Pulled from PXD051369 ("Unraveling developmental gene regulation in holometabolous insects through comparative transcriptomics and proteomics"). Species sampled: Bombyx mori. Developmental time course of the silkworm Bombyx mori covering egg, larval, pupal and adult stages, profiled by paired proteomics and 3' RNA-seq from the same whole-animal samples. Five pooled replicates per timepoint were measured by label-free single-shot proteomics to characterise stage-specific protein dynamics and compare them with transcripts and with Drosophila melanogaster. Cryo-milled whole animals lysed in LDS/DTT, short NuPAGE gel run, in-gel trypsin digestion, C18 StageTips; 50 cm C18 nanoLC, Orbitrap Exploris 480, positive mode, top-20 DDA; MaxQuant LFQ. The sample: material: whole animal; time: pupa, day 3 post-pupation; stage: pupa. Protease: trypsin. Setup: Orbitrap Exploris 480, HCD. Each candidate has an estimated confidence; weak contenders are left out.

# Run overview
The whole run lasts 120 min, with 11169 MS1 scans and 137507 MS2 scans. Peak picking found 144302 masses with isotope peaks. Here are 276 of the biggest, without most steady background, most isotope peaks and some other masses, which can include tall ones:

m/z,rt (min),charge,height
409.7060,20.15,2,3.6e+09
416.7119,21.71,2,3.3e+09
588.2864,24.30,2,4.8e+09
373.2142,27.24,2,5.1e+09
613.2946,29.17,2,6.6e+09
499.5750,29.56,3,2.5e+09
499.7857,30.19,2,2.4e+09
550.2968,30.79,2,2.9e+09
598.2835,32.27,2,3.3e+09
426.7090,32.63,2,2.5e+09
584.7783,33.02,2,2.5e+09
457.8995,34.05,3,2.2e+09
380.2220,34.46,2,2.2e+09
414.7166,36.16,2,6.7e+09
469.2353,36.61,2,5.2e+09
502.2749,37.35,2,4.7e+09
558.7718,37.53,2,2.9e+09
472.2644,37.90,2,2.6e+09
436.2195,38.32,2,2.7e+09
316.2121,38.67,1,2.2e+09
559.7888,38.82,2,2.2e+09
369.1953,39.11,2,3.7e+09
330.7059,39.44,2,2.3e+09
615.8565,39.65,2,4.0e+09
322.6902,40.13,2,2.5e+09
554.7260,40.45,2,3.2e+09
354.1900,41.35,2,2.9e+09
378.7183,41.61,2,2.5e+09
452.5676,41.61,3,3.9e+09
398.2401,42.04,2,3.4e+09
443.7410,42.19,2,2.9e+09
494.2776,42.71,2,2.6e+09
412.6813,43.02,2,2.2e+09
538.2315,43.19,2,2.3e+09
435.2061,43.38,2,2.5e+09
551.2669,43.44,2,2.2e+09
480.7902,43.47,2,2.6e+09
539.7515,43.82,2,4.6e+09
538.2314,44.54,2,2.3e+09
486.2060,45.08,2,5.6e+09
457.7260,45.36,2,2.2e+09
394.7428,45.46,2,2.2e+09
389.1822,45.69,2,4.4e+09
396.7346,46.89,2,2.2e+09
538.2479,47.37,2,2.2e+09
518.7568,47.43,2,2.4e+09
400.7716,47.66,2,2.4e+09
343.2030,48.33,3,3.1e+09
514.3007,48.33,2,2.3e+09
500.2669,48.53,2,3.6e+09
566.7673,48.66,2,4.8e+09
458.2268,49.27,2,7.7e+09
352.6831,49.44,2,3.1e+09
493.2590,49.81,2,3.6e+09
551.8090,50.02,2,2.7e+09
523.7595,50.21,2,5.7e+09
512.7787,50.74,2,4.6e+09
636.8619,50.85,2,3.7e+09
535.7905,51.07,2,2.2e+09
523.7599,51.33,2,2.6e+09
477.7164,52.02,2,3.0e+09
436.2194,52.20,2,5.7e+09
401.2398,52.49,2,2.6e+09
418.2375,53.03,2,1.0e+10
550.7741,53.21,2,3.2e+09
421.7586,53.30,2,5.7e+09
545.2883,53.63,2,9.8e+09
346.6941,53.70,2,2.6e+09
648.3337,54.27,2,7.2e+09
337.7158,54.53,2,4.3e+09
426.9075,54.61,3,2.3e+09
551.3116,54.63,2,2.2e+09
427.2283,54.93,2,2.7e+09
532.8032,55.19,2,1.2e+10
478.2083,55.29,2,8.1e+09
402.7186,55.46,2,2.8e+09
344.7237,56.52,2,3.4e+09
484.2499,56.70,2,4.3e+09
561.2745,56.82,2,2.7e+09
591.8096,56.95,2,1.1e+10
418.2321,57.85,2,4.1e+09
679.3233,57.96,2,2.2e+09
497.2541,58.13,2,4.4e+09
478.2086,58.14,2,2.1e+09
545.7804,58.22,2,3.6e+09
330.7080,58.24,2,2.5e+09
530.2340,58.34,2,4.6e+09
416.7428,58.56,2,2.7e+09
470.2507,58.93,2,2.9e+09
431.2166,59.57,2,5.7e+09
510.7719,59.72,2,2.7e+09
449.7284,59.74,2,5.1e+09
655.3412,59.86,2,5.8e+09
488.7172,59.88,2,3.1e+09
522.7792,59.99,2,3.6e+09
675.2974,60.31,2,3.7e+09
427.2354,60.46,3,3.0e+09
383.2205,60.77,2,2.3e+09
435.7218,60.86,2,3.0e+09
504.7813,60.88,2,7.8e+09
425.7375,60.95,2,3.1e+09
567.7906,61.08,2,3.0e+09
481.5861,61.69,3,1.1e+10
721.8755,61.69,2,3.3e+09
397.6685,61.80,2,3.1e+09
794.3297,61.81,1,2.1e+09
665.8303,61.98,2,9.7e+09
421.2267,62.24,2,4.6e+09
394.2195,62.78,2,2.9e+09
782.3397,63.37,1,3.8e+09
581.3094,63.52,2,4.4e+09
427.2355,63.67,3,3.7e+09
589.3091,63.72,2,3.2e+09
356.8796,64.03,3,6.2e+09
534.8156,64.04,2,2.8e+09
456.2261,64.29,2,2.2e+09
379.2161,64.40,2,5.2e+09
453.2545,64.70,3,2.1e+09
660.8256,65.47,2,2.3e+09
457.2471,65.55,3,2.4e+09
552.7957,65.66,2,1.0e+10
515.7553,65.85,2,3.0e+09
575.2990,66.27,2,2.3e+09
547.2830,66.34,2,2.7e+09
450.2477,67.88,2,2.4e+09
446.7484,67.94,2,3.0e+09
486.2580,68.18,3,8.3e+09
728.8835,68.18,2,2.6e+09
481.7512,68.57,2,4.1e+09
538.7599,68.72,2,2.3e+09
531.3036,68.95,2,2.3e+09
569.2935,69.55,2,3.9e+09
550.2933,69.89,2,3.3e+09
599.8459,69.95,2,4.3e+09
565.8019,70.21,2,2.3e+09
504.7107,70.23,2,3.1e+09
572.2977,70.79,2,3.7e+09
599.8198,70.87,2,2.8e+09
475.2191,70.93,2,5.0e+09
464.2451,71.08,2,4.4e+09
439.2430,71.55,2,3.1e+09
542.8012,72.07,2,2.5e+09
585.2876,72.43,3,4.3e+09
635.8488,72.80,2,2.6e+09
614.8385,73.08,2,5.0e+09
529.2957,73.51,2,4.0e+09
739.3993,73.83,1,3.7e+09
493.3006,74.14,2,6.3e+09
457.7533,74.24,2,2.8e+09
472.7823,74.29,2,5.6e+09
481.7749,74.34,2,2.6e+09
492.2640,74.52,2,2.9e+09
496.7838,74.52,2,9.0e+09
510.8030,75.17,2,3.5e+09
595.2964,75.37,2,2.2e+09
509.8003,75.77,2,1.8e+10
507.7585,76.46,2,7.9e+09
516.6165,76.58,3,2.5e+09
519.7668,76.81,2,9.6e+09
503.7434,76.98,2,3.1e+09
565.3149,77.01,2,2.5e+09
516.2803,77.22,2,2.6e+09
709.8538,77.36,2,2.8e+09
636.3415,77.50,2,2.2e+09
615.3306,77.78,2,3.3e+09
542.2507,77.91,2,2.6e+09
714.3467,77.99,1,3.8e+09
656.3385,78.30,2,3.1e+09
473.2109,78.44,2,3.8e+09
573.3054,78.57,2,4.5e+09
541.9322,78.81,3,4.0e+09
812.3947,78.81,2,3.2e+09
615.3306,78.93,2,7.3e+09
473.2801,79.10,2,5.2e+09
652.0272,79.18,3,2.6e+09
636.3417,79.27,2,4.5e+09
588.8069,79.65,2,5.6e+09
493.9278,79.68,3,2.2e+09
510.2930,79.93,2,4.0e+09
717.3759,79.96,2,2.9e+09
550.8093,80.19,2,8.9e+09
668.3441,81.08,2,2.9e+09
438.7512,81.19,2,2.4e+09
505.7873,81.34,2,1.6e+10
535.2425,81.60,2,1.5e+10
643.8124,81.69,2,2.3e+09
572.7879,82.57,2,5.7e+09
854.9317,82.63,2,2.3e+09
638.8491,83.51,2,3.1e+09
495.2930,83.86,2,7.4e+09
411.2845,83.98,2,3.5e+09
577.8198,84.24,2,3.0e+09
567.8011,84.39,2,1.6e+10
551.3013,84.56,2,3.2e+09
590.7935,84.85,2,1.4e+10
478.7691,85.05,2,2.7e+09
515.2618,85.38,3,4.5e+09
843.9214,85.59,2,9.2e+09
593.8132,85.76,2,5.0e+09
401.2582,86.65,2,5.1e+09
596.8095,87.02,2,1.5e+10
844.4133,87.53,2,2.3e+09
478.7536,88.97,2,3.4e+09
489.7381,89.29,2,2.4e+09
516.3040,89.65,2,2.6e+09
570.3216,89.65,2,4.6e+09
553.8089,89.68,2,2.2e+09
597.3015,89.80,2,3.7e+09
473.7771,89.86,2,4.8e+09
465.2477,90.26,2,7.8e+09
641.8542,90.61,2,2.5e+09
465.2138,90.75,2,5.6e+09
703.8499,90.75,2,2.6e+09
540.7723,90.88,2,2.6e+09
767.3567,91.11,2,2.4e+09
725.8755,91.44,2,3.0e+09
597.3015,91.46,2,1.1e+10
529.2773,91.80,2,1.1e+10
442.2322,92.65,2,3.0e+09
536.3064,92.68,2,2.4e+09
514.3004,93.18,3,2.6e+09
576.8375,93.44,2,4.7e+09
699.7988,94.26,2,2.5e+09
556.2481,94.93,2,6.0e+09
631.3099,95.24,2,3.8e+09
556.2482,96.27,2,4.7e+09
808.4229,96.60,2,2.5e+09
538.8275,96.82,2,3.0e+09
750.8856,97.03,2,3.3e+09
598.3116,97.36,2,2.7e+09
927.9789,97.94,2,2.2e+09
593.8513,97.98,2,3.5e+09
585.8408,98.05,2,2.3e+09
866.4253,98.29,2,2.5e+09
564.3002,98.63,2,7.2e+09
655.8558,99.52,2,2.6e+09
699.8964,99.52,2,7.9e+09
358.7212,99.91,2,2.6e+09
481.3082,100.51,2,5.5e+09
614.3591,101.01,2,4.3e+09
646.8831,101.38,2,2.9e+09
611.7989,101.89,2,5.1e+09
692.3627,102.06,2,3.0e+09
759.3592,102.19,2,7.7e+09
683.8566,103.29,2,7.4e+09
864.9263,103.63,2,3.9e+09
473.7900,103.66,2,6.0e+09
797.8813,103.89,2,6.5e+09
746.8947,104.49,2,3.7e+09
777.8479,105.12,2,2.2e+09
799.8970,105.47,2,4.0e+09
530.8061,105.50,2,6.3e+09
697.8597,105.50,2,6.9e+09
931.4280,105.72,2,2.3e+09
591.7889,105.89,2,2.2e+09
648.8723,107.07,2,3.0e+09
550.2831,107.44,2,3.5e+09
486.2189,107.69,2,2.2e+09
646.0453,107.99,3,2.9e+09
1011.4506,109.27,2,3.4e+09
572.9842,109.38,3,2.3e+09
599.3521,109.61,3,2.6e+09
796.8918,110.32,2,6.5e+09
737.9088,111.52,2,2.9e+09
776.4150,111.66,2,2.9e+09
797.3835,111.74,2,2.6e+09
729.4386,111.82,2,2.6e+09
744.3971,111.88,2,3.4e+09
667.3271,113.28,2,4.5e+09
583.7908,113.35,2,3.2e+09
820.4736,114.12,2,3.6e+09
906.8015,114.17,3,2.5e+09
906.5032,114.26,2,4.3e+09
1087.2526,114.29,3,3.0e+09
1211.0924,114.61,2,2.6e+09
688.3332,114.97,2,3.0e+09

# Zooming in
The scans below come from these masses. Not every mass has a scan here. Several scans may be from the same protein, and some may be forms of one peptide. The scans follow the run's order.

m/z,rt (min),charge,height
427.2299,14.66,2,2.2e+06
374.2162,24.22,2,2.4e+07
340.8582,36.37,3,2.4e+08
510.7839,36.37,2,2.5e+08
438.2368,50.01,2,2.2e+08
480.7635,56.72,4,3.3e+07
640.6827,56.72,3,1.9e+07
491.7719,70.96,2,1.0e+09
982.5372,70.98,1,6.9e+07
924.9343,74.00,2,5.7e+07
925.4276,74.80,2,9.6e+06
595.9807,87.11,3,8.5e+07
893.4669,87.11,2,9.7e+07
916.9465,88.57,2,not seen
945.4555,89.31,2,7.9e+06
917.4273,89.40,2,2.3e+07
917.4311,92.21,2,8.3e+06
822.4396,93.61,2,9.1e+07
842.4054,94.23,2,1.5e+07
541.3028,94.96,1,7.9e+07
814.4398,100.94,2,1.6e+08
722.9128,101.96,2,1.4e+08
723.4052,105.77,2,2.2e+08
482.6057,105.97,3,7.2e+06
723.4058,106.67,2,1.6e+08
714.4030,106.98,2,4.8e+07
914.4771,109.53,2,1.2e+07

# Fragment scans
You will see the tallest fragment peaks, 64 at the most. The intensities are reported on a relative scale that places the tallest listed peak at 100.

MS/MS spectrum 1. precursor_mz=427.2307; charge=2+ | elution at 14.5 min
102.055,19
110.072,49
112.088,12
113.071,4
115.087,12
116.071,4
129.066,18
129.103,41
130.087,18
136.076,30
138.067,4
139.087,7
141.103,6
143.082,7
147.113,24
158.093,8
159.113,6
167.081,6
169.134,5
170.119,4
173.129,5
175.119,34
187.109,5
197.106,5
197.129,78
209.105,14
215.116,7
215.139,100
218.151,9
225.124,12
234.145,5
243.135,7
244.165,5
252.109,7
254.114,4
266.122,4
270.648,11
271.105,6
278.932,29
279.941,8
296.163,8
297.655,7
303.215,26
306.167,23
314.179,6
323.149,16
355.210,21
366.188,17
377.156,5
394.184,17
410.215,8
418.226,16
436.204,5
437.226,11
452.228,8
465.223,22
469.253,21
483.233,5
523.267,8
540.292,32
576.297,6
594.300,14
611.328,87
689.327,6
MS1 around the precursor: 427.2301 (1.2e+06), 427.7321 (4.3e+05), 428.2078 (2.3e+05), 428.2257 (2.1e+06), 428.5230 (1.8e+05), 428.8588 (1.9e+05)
Interpretation: EIAANHAK, probability 0.95
Peak assignments: 102.055 = a1, 110.072 = imm H, 115.087 = internal AA-CO, 129.103 = y1-H2O, 130.087 = y1-NH3, 143.082 = internal AA, 147.113 = y1, 209.105 = internal HA, 215.139 = a2, 218.151 = y2, 225.124 = b2-H2O, 243.135 = b2, 252.109 = internal NH, 270.648 = y5++, 296.163 = b3-H2O, 297.655 = y6-NH3++, 306.167 = y6++, 323.149 = internal ANH, 355.210 = y3, 394.184 = internal AANH, 418.226 = precursor-H2O++, 452.228 = y4-NH3, 469.253 = y4, 523.267 = y5-NH3, 540.292 = y5, 594.300 = y6-NH3, 611.328 = y6

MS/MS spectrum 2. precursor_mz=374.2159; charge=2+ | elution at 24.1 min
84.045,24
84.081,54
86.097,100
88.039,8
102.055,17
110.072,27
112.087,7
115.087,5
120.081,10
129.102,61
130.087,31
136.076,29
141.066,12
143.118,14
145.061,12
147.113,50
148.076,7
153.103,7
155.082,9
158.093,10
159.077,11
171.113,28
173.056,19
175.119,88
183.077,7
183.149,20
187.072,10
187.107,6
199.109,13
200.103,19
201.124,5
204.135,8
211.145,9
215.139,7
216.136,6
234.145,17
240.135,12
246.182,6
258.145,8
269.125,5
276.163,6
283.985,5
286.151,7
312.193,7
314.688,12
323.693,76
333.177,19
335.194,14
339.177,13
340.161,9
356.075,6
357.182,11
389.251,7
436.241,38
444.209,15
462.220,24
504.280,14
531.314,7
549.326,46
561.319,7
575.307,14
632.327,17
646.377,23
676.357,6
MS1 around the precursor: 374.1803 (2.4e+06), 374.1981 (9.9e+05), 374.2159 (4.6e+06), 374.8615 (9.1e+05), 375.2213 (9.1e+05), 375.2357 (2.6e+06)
Interpretation: TPLTTSK, probability 0.99
Peak assignments: 84.081 = imm K-NH3, 86.097 = imm L/I, 129.102 = y1-H2O, 130.087 = y1-NH3, 147.113 = y1, 171.113 = a2, 199.109 = b2, 216.136 = y2-H2O, 234.145 = y2, 312.193 = b3, 314.688 = y6-H2O++, 323.693 = y6++, 335.194 = y3, 436.241 = y4, 531.314 = y5-H2O, 549.326 = y5, 646.377 = y6

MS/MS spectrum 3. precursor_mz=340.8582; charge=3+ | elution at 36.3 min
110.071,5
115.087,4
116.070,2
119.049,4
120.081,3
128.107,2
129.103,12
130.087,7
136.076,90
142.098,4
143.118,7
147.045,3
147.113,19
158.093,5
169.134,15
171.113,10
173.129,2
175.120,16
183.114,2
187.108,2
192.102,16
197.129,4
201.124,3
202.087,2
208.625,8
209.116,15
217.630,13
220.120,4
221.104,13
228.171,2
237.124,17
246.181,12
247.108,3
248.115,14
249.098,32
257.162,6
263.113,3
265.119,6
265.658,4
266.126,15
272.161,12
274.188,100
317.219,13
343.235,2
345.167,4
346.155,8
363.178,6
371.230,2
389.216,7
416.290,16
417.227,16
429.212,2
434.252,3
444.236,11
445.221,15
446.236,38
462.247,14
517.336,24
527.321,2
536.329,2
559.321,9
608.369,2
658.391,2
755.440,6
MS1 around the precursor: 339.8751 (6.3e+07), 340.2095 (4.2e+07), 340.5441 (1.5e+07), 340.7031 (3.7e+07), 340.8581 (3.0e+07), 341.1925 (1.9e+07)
Interpretation: QHPVIGDVR, probability 0.99
Peak assignments: 110.071 = imm H, 143.118 = internal IG-CO, 158.093 = y1-NH3, 169.134 = internal PV-CO, 171.113 = internal IG, 175.120 = y1, 197.129 = internal PV, 248.115 = b2-H2O, 249.098 = b2-NH3, 257.162 = y2-NH3, 266.126 = b2, 274.188 = y2, 345.167 = b3-H2O, 346.155 = b3-NH3, 363.178 = b3, 389.216 = y3, 429.212 = y4-NH3, 434.252 = a4, 444.236 = b4-H2O, 445.221 = b4-NH3, 446.236 = y4, 462.247 = b4, 559.321 = y5, 658.391 = y6, 755.440 = y7

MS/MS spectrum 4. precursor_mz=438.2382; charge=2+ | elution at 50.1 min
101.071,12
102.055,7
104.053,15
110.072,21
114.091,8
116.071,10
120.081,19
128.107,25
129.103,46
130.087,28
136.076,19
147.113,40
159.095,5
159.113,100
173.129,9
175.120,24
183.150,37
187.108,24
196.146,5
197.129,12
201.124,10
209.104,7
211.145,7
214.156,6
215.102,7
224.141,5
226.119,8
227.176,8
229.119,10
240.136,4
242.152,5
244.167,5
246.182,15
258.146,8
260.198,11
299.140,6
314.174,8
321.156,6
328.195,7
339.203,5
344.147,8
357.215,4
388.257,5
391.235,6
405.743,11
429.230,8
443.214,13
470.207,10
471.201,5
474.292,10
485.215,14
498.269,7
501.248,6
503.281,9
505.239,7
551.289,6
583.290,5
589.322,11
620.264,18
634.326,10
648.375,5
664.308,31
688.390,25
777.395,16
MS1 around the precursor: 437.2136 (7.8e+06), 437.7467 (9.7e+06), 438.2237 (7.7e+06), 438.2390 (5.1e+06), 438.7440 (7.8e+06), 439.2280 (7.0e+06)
Interpretation: QLMDLQK, probability 0.80 or something else, probability 0.20
Peak assignments: 101.071 = a1, 104.053 = imm M, 129.103 = y1-H2O, 130.087 = y1-NH3, 147.113 = y1, 214.156 = a2, 224.141 = b2-H2O, 242.152 = b2, 258.146 = y2-NH3, 388.257 = y3, 429.230 = precursor-H2O++, 470.207 = b4-H2O, 503.281 = y4, 583.290 = b5-H2O, 634.326 = y5

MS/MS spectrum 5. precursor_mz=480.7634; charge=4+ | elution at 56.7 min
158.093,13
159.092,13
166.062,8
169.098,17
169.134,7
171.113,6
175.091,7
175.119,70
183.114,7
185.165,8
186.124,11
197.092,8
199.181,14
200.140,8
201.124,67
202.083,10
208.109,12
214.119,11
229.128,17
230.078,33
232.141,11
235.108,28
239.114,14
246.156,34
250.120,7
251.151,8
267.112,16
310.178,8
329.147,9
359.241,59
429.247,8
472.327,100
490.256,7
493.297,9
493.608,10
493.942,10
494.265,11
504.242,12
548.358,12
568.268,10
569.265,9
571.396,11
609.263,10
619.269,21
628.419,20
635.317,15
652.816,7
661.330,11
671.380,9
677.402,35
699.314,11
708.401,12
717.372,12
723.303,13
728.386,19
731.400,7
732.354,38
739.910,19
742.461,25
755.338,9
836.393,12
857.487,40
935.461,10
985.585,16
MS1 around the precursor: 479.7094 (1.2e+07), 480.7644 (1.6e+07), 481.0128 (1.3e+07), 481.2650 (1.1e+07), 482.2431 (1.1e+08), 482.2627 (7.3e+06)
Interpretation: VNDIHENIKDNGVLIAR, probability 0.99
Peak assignments: 158.093 = y1-NH3, 175.119 = y1, 186.124 = a2, 197.092 = b2-NH3, 202.083 = internal ND-CO, 214.119 = b2, 229.128 = y2-NH3, 230.078 = internal ND, 239.114 = internal HE-CO, 246.156 = y2, 251.151 = internal IH, 267.112 = internal HE, 329.147 = b3, 359.241 = y3, 429.247 = y8++, 472.327 = y4, 493.297 = y9++, 493.608 = y13+++, 493.942 = y13+++ isotope, 571.396 = y5, 628.419 = y6, 671.380 = y12++, 731.400 = y13-NH3++, 739.910 = y13++, 742.461 = y7, 857.487 = y8, 935.461 = b8, 985.585 = y9

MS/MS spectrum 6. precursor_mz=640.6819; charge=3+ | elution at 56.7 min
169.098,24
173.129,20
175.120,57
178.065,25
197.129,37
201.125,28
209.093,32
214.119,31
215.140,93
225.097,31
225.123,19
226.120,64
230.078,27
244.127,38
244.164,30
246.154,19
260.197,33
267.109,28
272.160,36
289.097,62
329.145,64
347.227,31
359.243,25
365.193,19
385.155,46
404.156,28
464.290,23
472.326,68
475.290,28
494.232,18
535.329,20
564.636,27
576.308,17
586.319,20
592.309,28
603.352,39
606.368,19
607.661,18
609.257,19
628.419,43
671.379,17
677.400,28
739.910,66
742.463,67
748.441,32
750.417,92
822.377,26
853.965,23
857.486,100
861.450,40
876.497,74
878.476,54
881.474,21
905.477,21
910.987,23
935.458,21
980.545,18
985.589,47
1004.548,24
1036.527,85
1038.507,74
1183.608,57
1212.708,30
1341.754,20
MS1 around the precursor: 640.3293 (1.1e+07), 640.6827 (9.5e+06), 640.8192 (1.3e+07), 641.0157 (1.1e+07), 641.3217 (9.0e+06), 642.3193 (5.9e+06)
Same neutral mass as scan 5, at another charge and at about the same time. The peaks in common include scan 5's y3, y4, y6, y7, y8, y9, y12++ and y13++.
Interpretation: VNDIHENIKDNGVLIAR, probability 0.99
Peak assignments: 175.120 = y1, 214.119 = b2, 246.154 = y2, 329.145 = b3, 359.243 = y3, 472.326 = y4, 607.661 = y16+++, 628.419 = y6, 671.379 = y12++, 739.910 = y13++, 742.463 = y7, 822.377 = b7, 853.965 = y15++, 857.486 = y8, 910.987 = y16++, 935.458 = b8, 985.589 = y9, 1212.708 = y11, 1341.754 = y12
Probably mixed in: DKC[+57.0215]GAAAAAGFLK (2+, m/z 640.33): 260.197 = y2, 464.290 = y4, 535.329 = y5, 677.400 = y7, 748.441 = y8, 876.497 = y10, 1036.527 = y11

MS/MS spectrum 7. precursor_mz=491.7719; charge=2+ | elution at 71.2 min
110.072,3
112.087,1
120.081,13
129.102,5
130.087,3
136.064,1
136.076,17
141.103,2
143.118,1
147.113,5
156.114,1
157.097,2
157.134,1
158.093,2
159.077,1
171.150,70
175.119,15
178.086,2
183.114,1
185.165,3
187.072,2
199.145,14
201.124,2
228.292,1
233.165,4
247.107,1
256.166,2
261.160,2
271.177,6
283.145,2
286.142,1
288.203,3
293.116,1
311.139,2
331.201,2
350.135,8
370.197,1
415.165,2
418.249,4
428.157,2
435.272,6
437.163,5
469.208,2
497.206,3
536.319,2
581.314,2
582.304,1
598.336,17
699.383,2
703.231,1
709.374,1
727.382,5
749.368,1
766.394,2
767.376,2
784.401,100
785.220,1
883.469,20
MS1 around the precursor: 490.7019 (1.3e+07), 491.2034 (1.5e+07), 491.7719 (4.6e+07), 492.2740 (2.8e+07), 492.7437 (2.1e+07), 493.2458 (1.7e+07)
Interpretation: VVGEYFIR, probability 0.99
Peak assignments: 112.087 = imm R-NH3, 120.081 = imm F, 129.102 = internal VG-CO, 136.076 = imm Y, 157.097 = internal VG, 158.093 = y1-NH3, 159.077 = internal GE-CO, 171.150 = a2, 175.119 = y1, 187.072 = internal GE, 199.145 = b2, 233.165 = internal FI-CO, 256.166 = b3, 261.160 = internal FI, 271.177 = y2-NH3, 283.145 = internal YF-CO, 286.142 = internal VGE, 288.203 = y2, 293.116 = internal EY, 311.139 = internal YF, 350.135 = internal GEY, 418.249 = y3-NH3, 435.272 = y3, 497.206 = internal GEYF, 581.314 = y4-NH3, 598.336 = y4, 709.374 = y5-H2O, 727.382 = y5, 766.394 = y6-H2O, 767.376 = y6-NH3, 784.401 = y6, 883.469 = y7

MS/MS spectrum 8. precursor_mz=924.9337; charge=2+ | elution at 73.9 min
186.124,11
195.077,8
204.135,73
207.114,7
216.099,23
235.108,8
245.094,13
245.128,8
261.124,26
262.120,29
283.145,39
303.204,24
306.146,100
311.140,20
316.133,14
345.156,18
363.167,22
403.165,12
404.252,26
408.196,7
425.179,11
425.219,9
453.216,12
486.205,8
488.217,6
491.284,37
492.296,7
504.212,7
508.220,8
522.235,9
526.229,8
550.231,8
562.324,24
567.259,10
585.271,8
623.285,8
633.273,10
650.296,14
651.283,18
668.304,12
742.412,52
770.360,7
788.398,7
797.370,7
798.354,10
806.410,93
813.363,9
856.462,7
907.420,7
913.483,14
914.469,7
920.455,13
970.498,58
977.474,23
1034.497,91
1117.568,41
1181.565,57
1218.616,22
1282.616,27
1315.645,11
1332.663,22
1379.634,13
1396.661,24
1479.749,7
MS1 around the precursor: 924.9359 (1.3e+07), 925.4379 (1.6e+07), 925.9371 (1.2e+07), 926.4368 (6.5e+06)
Interpretation: AAYFNTFGGNPM[+15.9949]ASTVGK, probability 0.99
Peak assignments: 186.124 = y2-H2O, 204.135 = y2, 207.114 = internal AY-CO, 216.099 = internal NT, 235.108 = internal AY, 245.094 = internal PM[+15.9949], 262.120 = internal FN, 283.145 = internal YF-CO, 303.204 = y3, 306.146 = b3, 311.140 = internal YF, 316.133 = internal PM[+15.9949]A, 345.156 = internal FNT-H2O, 363.167 = internal FNT, 403.165 = internal PM[+15.9949]AS, 404.252 = y4, 425.219 = a4, 453.216 = b4, 491.284 = y5, 504.212 = internal PM[+15.9949]AST, 526.229 = internal YFNT, 550.231 = b5-NH3, 562.324 = y6, 567.259 = b5, 650.296 = b6-H2O, 651.283 = b6-NH3, 668.304 = b6, 742.412 = y8-CH4SO, 788.398 = y8-H2O, 797.370 = b7-H2O, 798.354 = b7-NH3, 806.410 = y8, 913.483 = y10-CH4SO, 920.455 = y9, 970.498 = y11-CH4SO, 977.474 = y10, 1034.497 = y11, 1117.568 = y12-CH4SO, 1181.565 = y12, 1218.616 = y13-CH4SO, 1282.616 = y13, 1332.663 = y14-CH4SO, 1379.634 = y14-NH3, 1396.661 = y14

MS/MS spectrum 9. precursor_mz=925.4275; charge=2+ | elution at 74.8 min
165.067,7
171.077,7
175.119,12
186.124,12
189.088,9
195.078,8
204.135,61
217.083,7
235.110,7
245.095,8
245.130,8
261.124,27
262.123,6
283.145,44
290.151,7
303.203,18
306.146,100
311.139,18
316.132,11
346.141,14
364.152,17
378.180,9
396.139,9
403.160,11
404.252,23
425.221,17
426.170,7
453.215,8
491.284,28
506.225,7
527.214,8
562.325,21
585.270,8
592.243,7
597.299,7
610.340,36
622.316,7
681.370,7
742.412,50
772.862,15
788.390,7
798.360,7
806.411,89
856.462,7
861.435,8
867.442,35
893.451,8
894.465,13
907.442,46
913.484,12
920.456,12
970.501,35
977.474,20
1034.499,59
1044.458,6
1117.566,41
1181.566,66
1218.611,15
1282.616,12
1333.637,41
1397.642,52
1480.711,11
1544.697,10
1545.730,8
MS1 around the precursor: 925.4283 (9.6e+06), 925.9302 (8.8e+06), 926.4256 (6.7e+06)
Against scan 8, this peptide measures about 0.99 Da heavier. Shared peaks include that scan's y5, y6, y8, y9, y10, y11, y12 and y13. Shifted by that mass: that scan's y14 to 1397.642.
Interpretation: AAYFN[+0.9840]TFGGNPM[+15.9949]ASTVGK, probability 0.95 or AAYFN[+0.9840]TFGGNP[+15.9949]MASTVGK, probability 0.05
The peaks do not settle the modification site.
Peak assignments, assuming the first: 171.077 = internal ST-H2O, 186.124 = y2-H2O, 189.088 = internal ST, 204.135 = y2, 217.083 = internal N[+0.9840]T, 235.110 = internal AY, 245.095 = internal PM[+15.9949], 283.145 = internal YF-CO, 303.203 = y3, 306.146 = b3, 311.139 = internal YF, 316.132 = internal PM[+15.9949]A, 346.141 = internal FN[+0.9840]T-H2O, 364.152 = internal FN[+0.9840]T, 404.252 = y4, 425.221 = a4, 426.170 = internal YFN[+0.9840], 453.215 = b4, 491.284 = y5, 527.214 = internal YFN[+0.9840]T, 562.325 = y6, 742.412 = y8-CH4SO, 772.862 = y15++, 806.411 = y8, 920.456 = y9, 970.501 = y11-CH4SO, 977.474 = y10, 1034.499 = y11, 1117.566 = y12-CH4SO, 1181.566 = y12, 1218.611 = y13-CH4SO, 1282.616 = y13, 1333.637 = y14-CH4SO, 1397.642 = y14, 1480.711 = y15-CH4SO

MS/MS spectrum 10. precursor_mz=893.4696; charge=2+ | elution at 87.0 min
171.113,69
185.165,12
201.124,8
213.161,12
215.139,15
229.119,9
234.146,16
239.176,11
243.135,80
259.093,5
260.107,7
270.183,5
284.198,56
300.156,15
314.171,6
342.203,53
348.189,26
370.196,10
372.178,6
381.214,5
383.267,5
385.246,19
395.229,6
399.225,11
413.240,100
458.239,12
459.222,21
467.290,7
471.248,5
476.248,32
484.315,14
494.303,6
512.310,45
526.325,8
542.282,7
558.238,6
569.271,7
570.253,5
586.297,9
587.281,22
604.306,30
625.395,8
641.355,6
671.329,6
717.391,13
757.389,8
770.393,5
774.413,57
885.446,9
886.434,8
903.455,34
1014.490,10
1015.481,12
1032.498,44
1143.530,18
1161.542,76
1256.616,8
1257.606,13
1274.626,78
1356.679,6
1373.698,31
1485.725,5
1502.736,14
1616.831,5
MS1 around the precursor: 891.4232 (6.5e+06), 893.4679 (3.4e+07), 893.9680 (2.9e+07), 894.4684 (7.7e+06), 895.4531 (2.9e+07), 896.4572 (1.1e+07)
Interpretation: AVLEVIEEEGLQQNSK, probability 0.99
Peak assignments: 171.113 = b2, 185.165 = internal VL-CO, 201.124 = internal EV-CO, 213.161 = internal VL, 215.139 = internal LE-CO, 229.119 = internal EV, 234.146 = y2, 243.135 = internal LE, 259.093 = internal EE, 284.198 = b3, 300.156 = internal EGL, 342.203 = internal VLE, 348.189 = y3, 372.178 = internal IEE, 385.246 = a4, 395.229 = b4-H2O, 413.240 = b4, 458.239 = y4-H2O, 459.222 = y4-NH3, 471.248 = internal EVIE, 476.248 = y4, 484.315 = a5, 494.303 = b5-H2O, 512.310 = b5, 586.297 = y5-H2O, 587.281 = y5-NH3, 604.306 = y5, 625.395 = b6, 717.391 = y6, 757.389 = y7-NH3, 774.413 = y7, 885.446 = y8-H2O, 886.434 = y8-NH3, 903.455 = y8, 1014.490 = y9-H2O, 1015.481 = y9-NH3, 1032.498 = y9, 1143.530 = y10-H2O, 1161.542 = y10, 1256.616 = y11-H2O, 1257.606 = y11-NH3, 1274.626 = y11, 1356.679 = y12-NH3, 1373.698 = y12, 1502.736 = y13

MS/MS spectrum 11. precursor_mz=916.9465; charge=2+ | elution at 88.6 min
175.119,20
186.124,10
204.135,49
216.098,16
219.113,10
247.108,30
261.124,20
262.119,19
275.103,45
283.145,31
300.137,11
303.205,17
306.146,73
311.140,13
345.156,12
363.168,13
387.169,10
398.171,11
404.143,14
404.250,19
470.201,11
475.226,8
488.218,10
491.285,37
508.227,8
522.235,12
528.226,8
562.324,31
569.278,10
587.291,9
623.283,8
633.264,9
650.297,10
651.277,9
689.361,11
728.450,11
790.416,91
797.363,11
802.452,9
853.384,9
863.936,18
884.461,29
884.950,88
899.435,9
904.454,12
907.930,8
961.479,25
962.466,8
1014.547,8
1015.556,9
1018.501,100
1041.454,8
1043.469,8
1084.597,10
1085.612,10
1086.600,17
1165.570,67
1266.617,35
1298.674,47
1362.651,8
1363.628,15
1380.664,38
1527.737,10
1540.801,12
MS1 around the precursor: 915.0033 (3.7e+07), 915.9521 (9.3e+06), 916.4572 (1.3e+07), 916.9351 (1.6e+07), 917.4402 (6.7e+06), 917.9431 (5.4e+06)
Relative to scan 8, the neutral mass is about 15.97 Da lighter. Shared peaks include that scan's b3, y2, y3, y4, y5 and y6. Moved by the same mass: that scan's y10 to 961.479, y11 to 1018.501, y12 to 1165.570, y13 to 1266.617, y14 to 1380.664.
Interpretation: AAYFNTFGGNPMASTVGK, probability 0.90
Peak assignments: 186.124 = y2-H2O, 204.135 = y2, 216.098 = internal NT, 262.119 = internal FN, 283.145 = internal YF-CO, 300.137 = internal PMA, 303.205 = y3, 306.146 = b3, 311.140 = internal YF, 345.156 = internal FNT-H2O, 363.168 = internal FNT, 387.169 = internal PMAS, 404.250 = y4, 488.218 = internal PMAST, 491.285 = y5, 562.324 = y6, 587.291 = internal PMASTV, 650.297 = b6-H2O, 651.277 = b6-NH3, 790.416 = y8, 797.363 = b7-H2O, 904.454 = y9, 907.930 = precursor-H2O++, 961.479 = y10, 1018.501 = y11, 1043.469 = b10, 1165.570 = y12, 1266.617 = y13, 1362.651 = y14-H2O, 1363.628 = y14-NH3, 1380.664 = y14, 1527.737 = y15

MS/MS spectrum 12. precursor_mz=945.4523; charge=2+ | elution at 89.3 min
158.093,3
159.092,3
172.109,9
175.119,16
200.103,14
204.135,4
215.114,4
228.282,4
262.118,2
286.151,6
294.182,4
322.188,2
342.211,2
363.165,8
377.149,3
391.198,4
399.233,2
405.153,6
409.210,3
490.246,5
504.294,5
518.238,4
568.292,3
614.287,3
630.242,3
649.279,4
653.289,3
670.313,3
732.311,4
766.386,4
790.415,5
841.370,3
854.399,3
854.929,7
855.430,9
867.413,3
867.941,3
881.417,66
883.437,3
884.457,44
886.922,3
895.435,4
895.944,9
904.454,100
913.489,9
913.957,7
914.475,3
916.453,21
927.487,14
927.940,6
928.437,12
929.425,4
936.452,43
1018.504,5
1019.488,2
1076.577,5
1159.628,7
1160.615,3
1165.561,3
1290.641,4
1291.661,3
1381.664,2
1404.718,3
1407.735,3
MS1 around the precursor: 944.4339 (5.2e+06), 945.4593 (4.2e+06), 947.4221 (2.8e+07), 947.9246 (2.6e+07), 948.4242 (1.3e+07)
Compared with scan 11, the neutral mass is about 57.01 Da heavier. The peaks in common include that scan's y2, y8, y9, y11 and y12. Shifted by that mass: scan 11's b3 to 363.165.
Interpretation: [+57.0215]-AAYFNTFGGNPMASTVGK, probability 0.90
Peak assignments: 172.109 = a2, 200.103 = b2, 204.135 = y2, 262.118 = internal FN, 363.165 = b3, 790.415 = y8, 854.399 = b7-H2O, 881.417 = y17++, 904.454 = y9, 929.425 = b8, 936.452 = precursor-H2O++, 1018.504 = y11, 1165.561 = y12

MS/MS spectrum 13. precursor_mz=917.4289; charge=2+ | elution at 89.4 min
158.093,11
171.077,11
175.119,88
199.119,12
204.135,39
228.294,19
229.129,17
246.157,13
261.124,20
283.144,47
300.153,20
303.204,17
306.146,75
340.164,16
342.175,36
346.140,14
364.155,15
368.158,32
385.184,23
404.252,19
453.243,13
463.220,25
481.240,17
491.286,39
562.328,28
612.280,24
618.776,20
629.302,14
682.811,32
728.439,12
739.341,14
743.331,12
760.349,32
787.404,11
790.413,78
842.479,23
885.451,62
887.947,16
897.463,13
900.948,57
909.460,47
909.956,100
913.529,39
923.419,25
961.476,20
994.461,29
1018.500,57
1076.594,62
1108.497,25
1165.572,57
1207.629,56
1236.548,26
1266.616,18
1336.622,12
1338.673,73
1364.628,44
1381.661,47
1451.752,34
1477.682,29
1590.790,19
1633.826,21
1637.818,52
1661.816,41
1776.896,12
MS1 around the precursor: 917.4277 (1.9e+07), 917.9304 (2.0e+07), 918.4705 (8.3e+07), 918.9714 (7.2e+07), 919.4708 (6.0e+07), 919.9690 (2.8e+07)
Compared with scan 11, the neutral mass is about 0.96 Da heavier. Shared peaks include scan 11's y4, y5, y6, y8, y10, y11, y12 and y13.
Interpretation: AAYFN[+0.9840]TFGGNPMASTVGK, probability 0.90
Peak assignments: 204.135 = y2, 303.204 = y3, 306.146 = b3, 404.252 = y4, 481.240 = y10++, 491.286 = y5, 562.328 = y6, 682.811 = y14-NH3++, 790.413 = y8, 961.476 = y10, 1018.500 = y11, 1165.572 = y12, 1266.616 = y13, 1364.628 = y14-NH3, 1381.661 = y14

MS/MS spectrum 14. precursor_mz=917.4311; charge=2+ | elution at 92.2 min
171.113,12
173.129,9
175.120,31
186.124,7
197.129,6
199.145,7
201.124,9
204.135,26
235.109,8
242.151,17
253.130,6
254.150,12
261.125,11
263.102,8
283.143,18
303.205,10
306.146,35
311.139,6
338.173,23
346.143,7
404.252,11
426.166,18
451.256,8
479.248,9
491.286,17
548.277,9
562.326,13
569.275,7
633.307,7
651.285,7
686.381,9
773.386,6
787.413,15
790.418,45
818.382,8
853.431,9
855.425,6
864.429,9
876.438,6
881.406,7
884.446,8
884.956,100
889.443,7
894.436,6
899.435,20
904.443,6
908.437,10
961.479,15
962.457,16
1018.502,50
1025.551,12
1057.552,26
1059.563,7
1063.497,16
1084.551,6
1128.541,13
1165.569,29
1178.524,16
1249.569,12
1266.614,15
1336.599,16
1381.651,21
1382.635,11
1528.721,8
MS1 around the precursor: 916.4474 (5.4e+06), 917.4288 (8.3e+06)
Same precursor as scan 13, but 3 min later. Shared peaks include scan 13's y5, y6, y8, y10, y11, y12, y13 and y14.
Interpretation: AAYFN[+0.9840]TFGGNPMASTVGK, probability 0.99
Peak assignments: 186.124 = y2-H2O, 204.135 = y2, 303.205 = y3, 306.146 = b3, 404.252 = y4, 426.166 = internal YFN[+0.9840], 491.286 = y5, 562.326 = y6, 651.285 = b6-H2O, 773.386 = y8-NH3, 790.418 = y8, 904.443 = y9, 908.437 = precursor-H2O++, 961.479 = y10, 1018.502 = y11, 1165.569 = y12, 1266.614 = y13, 1381.651 = y14, 1528.721 = y15

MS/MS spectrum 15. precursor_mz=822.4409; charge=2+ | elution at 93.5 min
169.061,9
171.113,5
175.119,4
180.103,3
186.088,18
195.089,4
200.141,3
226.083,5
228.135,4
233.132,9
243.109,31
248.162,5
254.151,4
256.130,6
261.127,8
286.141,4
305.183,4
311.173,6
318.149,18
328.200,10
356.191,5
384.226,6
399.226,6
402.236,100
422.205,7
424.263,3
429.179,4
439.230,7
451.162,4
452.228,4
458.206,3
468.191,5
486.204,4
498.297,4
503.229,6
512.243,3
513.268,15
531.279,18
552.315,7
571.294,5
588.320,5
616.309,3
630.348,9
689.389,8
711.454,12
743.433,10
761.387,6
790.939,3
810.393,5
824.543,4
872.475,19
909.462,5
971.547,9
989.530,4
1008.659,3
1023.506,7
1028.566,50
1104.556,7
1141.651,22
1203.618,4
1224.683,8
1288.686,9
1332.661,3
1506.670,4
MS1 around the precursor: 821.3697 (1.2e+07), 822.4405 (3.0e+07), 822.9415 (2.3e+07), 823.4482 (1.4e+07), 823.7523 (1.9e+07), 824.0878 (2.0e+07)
Interpretation: GQGLM[+15.9949]IGVELVEPGTK, probability 0.99
Peak assignments: 169.061 = b2-NH3, 171.113 = internal GL, 186.088 = b2, 226.083 = b3-NH3, 233.132 = internal LM[+15.9949]-CO, 243.109 = b3, 248.162 = y2, 256.130 = internal PGT, 261.127 = internal LM[+15.9949], 286.141 = internal GVE, 305.183 = y3, 318.149 = internal GLM[+15.9949], 328.200 = a4, 356.191 = b4, 384.226 = y4-H2O, 399.226 = internal IGVE, 402.236 = y4, 439.230 = b5-CH4SO, 486.204 = b5-NH3, 503.229 = b5, 513.268 = y5-H2O, 531.279 = y5, 552.315 = b6-CH4SO, 588.320 = a6, 616.309 = b6, 630.348 = y6, 743.433 = y7, 872.475 = y8, 971.547 = y9, 1028.566 = y10, 1141.651 = y11, 1224.683 = y12-CH4SO, 1288.686 = y12
Probably mixed in: LNHSPFNVNIEVDSNVASDAVVK (3+, m/z 823.42): 228.135 = b2, 452.228 = b4, 689.389 = y7, 810.393 = b7, 909.462 = b8, 989.530 = y10, 1023.506 = b9, 1104.556 = y11, 1203.618 = y12, 1332.661 = y13

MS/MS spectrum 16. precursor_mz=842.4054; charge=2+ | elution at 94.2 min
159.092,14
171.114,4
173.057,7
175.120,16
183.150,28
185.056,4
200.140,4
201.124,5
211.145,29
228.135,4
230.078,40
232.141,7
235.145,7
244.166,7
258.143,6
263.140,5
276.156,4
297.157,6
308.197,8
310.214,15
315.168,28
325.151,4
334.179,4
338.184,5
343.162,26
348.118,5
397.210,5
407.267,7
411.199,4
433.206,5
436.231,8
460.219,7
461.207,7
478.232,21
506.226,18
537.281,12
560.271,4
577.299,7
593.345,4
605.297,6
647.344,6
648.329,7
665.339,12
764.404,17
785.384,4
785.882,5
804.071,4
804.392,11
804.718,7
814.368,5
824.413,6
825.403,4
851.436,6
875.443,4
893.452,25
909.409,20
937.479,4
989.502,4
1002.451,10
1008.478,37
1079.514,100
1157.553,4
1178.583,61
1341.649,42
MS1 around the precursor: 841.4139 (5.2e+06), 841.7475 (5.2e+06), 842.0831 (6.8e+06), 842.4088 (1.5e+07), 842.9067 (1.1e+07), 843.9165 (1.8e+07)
Interpretation: N[+0.9840]GGLYVADEVQTGFGR, probability 0.95
Peak assignments: 171.114 = internal GL, 173.057 = b2, 175.120 = y1, 200.140 = internal VQ-CO, 228.135 = internal VQ, 230.078 = b3, 232.141 = y2, 235.145 = internal YV-CO, 263.140 = internal YV, 315.168 = a4, 325.151 = b4-H2O, 334.179 = internal GLY, 343.162 = b4, 436.231 = y4, 478.232 = a5, 506.226 = b5, 537.281 = y5, 577.299 = a6, 605.297 = b6, 665.339 = y6, 764.404 = y7, 875.443 = y8-H2O, 893.452 = y8, 1002.451 = b10-NH3, 1008.478 = y9, 1079.514 = y10, 1178.583 = y11, 1341.649 = y12

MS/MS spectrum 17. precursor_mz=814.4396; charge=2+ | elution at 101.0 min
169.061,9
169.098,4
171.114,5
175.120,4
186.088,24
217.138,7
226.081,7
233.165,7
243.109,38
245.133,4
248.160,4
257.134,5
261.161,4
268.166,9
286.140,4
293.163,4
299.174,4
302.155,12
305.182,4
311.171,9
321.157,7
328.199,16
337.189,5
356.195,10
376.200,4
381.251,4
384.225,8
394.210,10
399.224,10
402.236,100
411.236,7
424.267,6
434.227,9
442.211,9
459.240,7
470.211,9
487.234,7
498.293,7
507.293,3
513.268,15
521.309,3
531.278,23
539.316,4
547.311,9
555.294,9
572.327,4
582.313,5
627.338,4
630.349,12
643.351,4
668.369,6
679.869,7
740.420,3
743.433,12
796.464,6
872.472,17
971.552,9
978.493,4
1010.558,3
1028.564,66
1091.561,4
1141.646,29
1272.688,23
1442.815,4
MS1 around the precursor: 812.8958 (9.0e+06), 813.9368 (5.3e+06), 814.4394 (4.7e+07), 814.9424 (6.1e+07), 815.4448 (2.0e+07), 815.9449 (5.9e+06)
Compared with scan 15, the neutral mass is about 16.00 Da lighter. Shared peaks include that scan's y4, y5, y6, y7, y8, y9, y10 and y11. Moved by the same mass: scan 15's b5 to 487.234, y12 to 1272.688.
Interpretation: GQGLMIGVELVEPGTK, probability 0.99
Peak assignments: 169.061 = b2-NH3, 171.114 = internal GL, 186.088 = b2, 217.138 = internal LM-CO, 226.081 = b3-NH3, 243.109 = b3, 245.133 = internal LM, 248.160 = y2, 286.140 = internal GVE, 299.174 = internal QGL, 302.155 = internal GLM, 305.182 = y3, 328.199 = a4, 356.195 = b4, 384.225 = y4-H2O, 399.224 = internal IGVE, 402.236 = y4, 459.240 = a5, 470.211 = b5-NH3, 487.234 = b5, 513.268 = y5-H2O, 531.278 = y5, 582.313 = b6-H2O, 630.349 = y6, 743.433 = y7, 872.472 = y8, 971.552 = y9, 1010.558 = y10-H2O, 1028.564 = y10, 1141.646 = y11, 1272.688 = y12, 1442.815 = y14

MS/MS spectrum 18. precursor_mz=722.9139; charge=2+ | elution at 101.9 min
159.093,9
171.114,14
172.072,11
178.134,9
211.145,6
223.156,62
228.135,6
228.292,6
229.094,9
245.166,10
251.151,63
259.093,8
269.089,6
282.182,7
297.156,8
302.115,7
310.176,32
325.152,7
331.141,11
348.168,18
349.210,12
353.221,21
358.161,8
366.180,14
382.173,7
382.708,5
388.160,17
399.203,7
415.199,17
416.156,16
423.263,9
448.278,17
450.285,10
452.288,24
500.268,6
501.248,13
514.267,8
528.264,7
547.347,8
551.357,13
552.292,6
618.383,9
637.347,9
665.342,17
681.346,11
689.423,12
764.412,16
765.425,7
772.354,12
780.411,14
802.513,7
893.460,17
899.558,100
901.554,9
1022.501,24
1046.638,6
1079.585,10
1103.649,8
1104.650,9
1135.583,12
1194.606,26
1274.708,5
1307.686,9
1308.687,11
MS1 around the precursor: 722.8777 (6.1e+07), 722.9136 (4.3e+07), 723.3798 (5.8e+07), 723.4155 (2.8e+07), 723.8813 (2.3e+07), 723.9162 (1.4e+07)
Interpretation: GIGNGFPLAAVVTTK, probability 0.99
Peak assignments: 171.114 = b2, 228.135 = b3, 229.094 = internal GNG, 282.182 = internal PLA, 325.152 = b4-NH3, 349.210 = y3, 353.221 = internal PLAA, 382.173 = b5-NH3, 399.203 = b5, 448.278 = y4, 450.285 = y9++, 452.288 = internal PLAAV, 528.264 = b6-H2O, 547.347 = y5, 551.357 = internal PLAAVV, 618.383 = y6, 689.423 = y7, 802.513 = y8, 899.558 = y9, 1046.638 = y10, 1079.585 = b12-NH3, 1103.649 = y11, 1104.650 = y11 isotope, 1274.708 = y13

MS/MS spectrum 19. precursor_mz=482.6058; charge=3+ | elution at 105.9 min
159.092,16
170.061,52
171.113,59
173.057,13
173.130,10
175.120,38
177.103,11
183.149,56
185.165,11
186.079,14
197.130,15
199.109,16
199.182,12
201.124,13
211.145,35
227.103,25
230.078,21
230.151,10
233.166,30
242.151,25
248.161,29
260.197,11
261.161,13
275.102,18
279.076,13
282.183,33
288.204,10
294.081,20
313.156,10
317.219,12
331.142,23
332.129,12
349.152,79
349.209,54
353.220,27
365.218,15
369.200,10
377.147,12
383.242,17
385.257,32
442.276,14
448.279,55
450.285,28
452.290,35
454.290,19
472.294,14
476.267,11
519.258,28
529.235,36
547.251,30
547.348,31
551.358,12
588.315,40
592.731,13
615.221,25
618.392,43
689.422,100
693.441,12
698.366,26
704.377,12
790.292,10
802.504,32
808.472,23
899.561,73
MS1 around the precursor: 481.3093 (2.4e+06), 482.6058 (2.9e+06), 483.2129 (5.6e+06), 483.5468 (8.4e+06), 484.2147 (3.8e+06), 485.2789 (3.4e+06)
Against scan 18, this peptide measures about 0.98 Da heavier. Recurring here: that scan's b2, y3, y4, y5, y7, y8, y9 and y9++.
Interpretation: GIGN[+0.9840]GFPLAAVVTTK, probability 0.95
Peak assignments: 171.113 = b2, 230.078 = internal GN[+0.9840]G, 230.151 = y2-H2O, 242.151 = internal AAV, 248.161 = y2, 282.183 = internal PLA, 349.209 = y3, 353.220 = internal PLAA, 377.147 = internal GN[+0.9840]GF, 448.279 = y4, 450.285 = y9++, 452.290 = internal PLAAV, 519.258 = a6, 547.251 = b6, 547.348 = y5, 551.358 = internal PLAAVV, 689.422 = y7, 802.504 = y8, 899.561 = y9

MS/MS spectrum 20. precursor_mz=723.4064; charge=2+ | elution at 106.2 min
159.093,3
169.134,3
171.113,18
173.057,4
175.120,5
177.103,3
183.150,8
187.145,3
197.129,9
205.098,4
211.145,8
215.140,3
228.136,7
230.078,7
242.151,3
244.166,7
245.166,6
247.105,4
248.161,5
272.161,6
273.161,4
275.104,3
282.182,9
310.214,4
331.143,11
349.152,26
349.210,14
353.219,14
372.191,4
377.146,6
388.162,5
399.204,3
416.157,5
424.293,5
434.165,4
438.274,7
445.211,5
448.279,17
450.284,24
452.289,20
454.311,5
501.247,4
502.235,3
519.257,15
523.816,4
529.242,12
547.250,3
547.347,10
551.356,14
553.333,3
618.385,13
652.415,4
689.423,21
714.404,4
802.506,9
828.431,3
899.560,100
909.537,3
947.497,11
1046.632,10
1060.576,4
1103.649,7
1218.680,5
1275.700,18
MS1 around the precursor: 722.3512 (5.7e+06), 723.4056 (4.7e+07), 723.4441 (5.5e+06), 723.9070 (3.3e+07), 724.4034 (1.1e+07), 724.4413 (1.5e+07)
The same neutral mass as scan 19, in a different charge state and at about the same time. Recurring here: that scan's y2, y3, y4, y5, y7, y8, y9 and y9++.
Interpretation: GIGN[+0.9840]GFPLAAVVTTK, probability 0.99
Peak assignments: 171.113 = b2, 173.057 = internal GN[+0.9840], 177.103 = internal GF-CO, 183.150 = internal PL-CO, 205.098 = internal GF, 211.145 = internal PL, 228.136 = b3, 230.078 = internal GN[+0.9840]G, 242.151 = internal AAV, 248.161 = y2, 282.182 = internal PLA, 349.210 = y3, 353.219 = internal PLAA, 377.146 = internal GN[+0.9840]GF, 448.279 = y4, 450.284 = y9++, 452.289 = internal PLAAV, 519.257 = a6, 523.816 = y10++, 529.242 = b6-H2O, 547.250 = b6, 547.347 = y5, 551.356 = internal PLAAVV, 618.385 = y6, 689.423 = y7, 714.404 = precursor-H2O++, 802.506 = y8, 828.431 = b9, 899.560 = y9, 1046.632 = y10, 1103.649 = y11, 1218.680 = y12, 1275.700 = y13

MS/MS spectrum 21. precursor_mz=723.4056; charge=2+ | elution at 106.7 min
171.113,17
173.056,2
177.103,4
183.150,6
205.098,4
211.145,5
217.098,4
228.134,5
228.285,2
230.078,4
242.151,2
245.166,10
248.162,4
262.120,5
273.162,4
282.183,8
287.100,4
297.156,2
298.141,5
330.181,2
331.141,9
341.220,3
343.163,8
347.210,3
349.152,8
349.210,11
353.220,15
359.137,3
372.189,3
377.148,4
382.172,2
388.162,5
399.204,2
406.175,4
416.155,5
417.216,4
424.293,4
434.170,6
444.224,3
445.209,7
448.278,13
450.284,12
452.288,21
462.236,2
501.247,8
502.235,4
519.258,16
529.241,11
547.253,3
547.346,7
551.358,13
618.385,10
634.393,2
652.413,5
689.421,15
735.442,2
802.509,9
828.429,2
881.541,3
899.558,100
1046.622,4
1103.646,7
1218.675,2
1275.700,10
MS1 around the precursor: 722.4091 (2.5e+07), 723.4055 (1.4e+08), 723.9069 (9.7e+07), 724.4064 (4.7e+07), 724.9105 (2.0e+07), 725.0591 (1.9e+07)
Same neutral mass as scan 19, at another charge. The peaks in common include scan 19's y2, y3, y4, y5, y7, y8, y9 and y9++.
Interpretation: GIGN[+0.9840]GFPLAAVVTTK, probability 0.99
Peak assignments: 171.113 = b2, 173.056 = internal GN[+0.9840], 177.103 = internal GF-CO, 183.150 = internal PL-CO, 205.098 = internal GF, 211.145 = internal PL, 228.134 = b3, 230.078 = internal GN[+0.9840]G, 242.151 = internal AAV, 248.162 = y2, 282.183 = internal PLA, 341.220 = internal AAVV, 343.163 = b4, 349.210 = y3, 353.220 = internal PLAA, 377.148 = internal GN[+0.9840]GF, 382.172 = b5-H2O, 448.278 = y4, 450.284 = y9++, 452.288 = internal PLAAV, 519.258 = a6, 529.241 = b6-H2O, 547.253 = b6, 547.346 = y5, 551.358 = internal PLAAVV, 618.385 = y6, 689.421 = y7, 802.509 = y8, 828.429 = b9, 881.541 = y9-H2O, 899.558 = y9, 1046.622 = y10, 1103.646 = y11, 1218.675 = y12, 1275.700 = y13

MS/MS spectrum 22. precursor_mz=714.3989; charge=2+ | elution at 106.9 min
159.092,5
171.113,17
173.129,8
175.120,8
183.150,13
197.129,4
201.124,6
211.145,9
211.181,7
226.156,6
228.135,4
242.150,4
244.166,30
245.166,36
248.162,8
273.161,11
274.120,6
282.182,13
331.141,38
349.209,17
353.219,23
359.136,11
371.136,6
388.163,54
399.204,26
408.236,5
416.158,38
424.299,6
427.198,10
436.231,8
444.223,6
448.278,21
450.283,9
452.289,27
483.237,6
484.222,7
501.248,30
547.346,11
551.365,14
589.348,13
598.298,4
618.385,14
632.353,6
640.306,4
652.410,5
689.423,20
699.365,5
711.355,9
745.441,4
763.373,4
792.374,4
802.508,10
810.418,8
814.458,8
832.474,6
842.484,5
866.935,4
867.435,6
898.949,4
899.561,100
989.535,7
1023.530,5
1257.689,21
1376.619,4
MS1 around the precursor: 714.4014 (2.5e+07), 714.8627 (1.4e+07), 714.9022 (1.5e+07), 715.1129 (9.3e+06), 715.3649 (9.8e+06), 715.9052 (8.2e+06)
Against scan 18, this peptide measures about 17.03 Da lighter. Recurring here: that scan's y3, y4, y5, y6, y7, y8, y9 and y9++. Moved by the same mass: scan 18's y13 to 1257.689.
Interpretation: GIGN[-17.0265]GFPLAAVVTTK, probability 0.60 or something else, probability 0.40
Peak assignments: 171.113 = b2, 228.135 = b3, 242.150 = internal AAV, 248.162 = y2, 282.182 = internal PLA, 349.209 = y3, 353.219 = internal PLAA, 359.136 = internal GN[-17.0265]GF, 448.278 = y4, 450.283 = y9++, 452.289 = internal PLAAV, 547.346 = y5, 618.385 = y6, 689.423 = y7, 802.508 = y8, 810.418 = b9, 899.561 = y9, 1257.689 = y13

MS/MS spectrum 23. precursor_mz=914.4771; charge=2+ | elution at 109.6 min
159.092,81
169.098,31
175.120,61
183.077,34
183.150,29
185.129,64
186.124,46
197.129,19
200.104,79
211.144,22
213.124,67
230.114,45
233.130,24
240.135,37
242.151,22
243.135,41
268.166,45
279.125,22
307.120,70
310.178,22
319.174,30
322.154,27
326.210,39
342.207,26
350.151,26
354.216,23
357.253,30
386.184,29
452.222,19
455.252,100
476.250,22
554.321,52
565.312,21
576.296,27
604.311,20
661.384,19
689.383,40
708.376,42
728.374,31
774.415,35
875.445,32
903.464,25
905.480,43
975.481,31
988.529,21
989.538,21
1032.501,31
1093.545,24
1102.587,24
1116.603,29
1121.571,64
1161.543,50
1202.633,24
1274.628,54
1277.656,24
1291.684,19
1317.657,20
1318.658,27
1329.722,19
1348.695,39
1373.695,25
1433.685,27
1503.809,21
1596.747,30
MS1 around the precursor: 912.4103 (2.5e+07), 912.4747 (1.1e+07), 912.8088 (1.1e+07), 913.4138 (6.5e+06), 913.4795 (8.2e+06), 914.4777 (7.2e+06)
Compared with scan 10, this peptide measures about 42.01 Da heavier. Recurring here: that scan's y4, y5, y7, y8, y9, y10, y11 and y12. Moved by the same mass: scan 10's b2 to 213.124, b3 to 326.210, b4 to 455.252, b5 to 554.321.
Interpretation: [+42.0106]-AVLEVIEEEGLQQNSK, probability 0.85 or something else, probability 0.15
Peak assignments: 185.129 = a2, 213.124 = b2, 326.210 = b3, 342.207 = internal VLE, 455.252 = b4, 476.250 = y4, 554.321 = b5, 604.311 = y5, 774.415 = y7, 903.464 = y8, 1032.501 = y9, 1093.545 = b10-H2O, 1161.543 = y10, 1274.628 = y11, 1373.695 = y12

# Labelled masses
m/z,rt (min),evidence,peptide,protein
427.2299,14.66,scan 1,EIAANHAK,"Alanine--glyoxylate aminotransferase 2, mitochondrial (A0A8R1WNA8)"
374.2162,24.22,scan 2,TPLTTSK,"Alanine--glyoxylate aminotransferase 2, mitochondrial (A0A8R1WNA8)"
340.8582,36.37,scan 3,QHPVIGDVR,"Alanine--glyoxylate aminotransferase 2, mitochondrial (A0A8R1WNA8)"
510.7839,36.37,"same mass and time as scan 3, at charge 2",QHPVIGDVR,"Alanine--glyoxylate aminotransferase 2, mitochondrial (A0A8R1WNA8)"
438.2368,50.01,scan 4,QLMDLQK (uncertain),"Alanine--glyoxylate aminotransferase 2, mitochondrial (A0A8R1WNA8), if the peptide is right"
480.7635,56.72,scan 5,VNDIHENIKDNGVLIAR,"Alanine--glyoxylate aminotransferase 2, mitochondrial (A0A8R1WNA8)"
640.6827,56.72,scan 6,VNDIHENIKDNGVLIAR,"Alanine--glyoxylate aminotransferase 2, mitochondrial (A0A8R1WNA8)"
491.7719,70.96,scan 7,VVGEYFIR,"Alanine--glyoxylate aminotransferase 2, mitochondrial (A0A8R1WNA8)"
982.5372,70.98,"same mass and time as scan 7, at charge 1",VVGEYFIR,"Alanine--glyoxylate aminotransferase 2, mitochondrial (A0A8R1WNA8)"
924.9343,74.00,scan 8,AAYFNTFGGNPM[+15.9949]ASTVGK,"Alanine--glyoxylate aminotransferase 2, mitochondrial (A0A8R1WNA8)"
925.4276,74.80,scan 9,AAYFN[+0.9840]TFGGNPM[+15.9949]ASTVGK (site uncertain),"Alanine--glyoxylate aminotransferase 2, mitochondrial (A0A8R1WNA8)"
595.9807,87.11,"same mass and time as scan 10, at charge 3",AVLEVIEEEGLQQNSK,"Alanine--glyoxylate aminotransferase 2, mitochondrial (A0A8R1WNA8)"
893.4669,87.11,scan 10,AVLEVIEEEGLQQNSK,"Alanine--glyoxylate aminotransferase 2, mitochondrial (A0A8R1WNA8)"
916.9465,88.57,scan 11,AAYFNTFGGNPMASTVGK,"Alanine--glyoxylate aminotransferase 2, mitochondrial (A0A8R1WNA8)"
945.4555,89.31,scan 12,[+57.0215]-AAYFNTFGGNPMASTVGK,"Alanine--glyoxylate aminotransferase 2, mitochondrial (A0A8R1WNA8)"
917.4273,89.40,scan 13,AAYFN[+0.9840]TFGGNPMASTVGK,"Alanine--glyoxylate aminotransferase 2, mitochondrial (A0A8R1WNA8)"
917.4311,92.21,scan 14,AAYFN[+0.9840]TFGGNPMASTVGK,"Alanine--glyoxylate aminotransferase 2, mitochondrial (A0A8R1WNA8)"
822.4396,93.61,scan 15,GQGLM[+15.9949]IGVELVEPGTK,"Alanine--glyoxylate aminotransferase 2, mitochondrial (A0A8R1WNA8)"
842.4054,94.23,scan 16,N[+0.9840]GGLYVADEVQTGFGR,"Alanine--glyoxylate aminotransferase 2, mitochondrial (A0A8R1WNA8)"
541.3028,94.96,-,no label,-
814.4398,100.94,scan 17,GQGLMIGVELVEPGTK,"Alanine--glyoxylate aminotransferase 2, mitochondrial (A0A8R1WNA8)"
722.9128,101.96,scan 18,GIGNGFPLAAVVTTK,"Alanine--glyoxylate aminotransferase 2, mitochondrial (A0A8R1WNA8)"
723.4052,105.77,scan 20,GIGN[+0.9840]GFPLAAVVTTK,"Alanine--glyoxylate aminotransferase 2, mitochondrial (A0A8R1WNA8)"
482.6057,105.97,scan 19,GIGN[+0.9840]GFPLAAVVTTK,"Alanine--glyoxylate aminotransferase 2, mitochondrial (A0A8R1WNA8)"
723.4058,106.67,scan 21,GIGN[+0.9840]GFPLAAVVTTK,"Alanine--glyoxylate aminotransferase 2, mitochondrial (A0A8R1WNA8)"
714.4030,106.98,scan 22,GIGN[-17.0265]GFPLAAVVTTK (uncertain),"Alanine--glyoxylate aminotransferase 2, mitochondrial (A0A8R1WNA8), if the peptide is right"
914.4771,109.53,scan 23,[+42.0106]-AVLEVIEEEGLQQNSK,"Alanine--glyoxylate aminotransferase 2, mitochondrial (A0A8R1WNA8)"

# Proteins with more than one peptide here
- Scans 1, 2, 3, 5, 6, 7, 8, 9, 10, 11, 12, 13, 14, 15, 16, 17, 18, 19, 20, 21 and 23: 10 peptides of Alanine--glyoxylate aminotransferase 2, mitochondrial (A0A8R1WNA8). These scans cover residues 284-299, 322-386 and 394-442 of its 859 residues. Scans 4 and 22 may belong here too.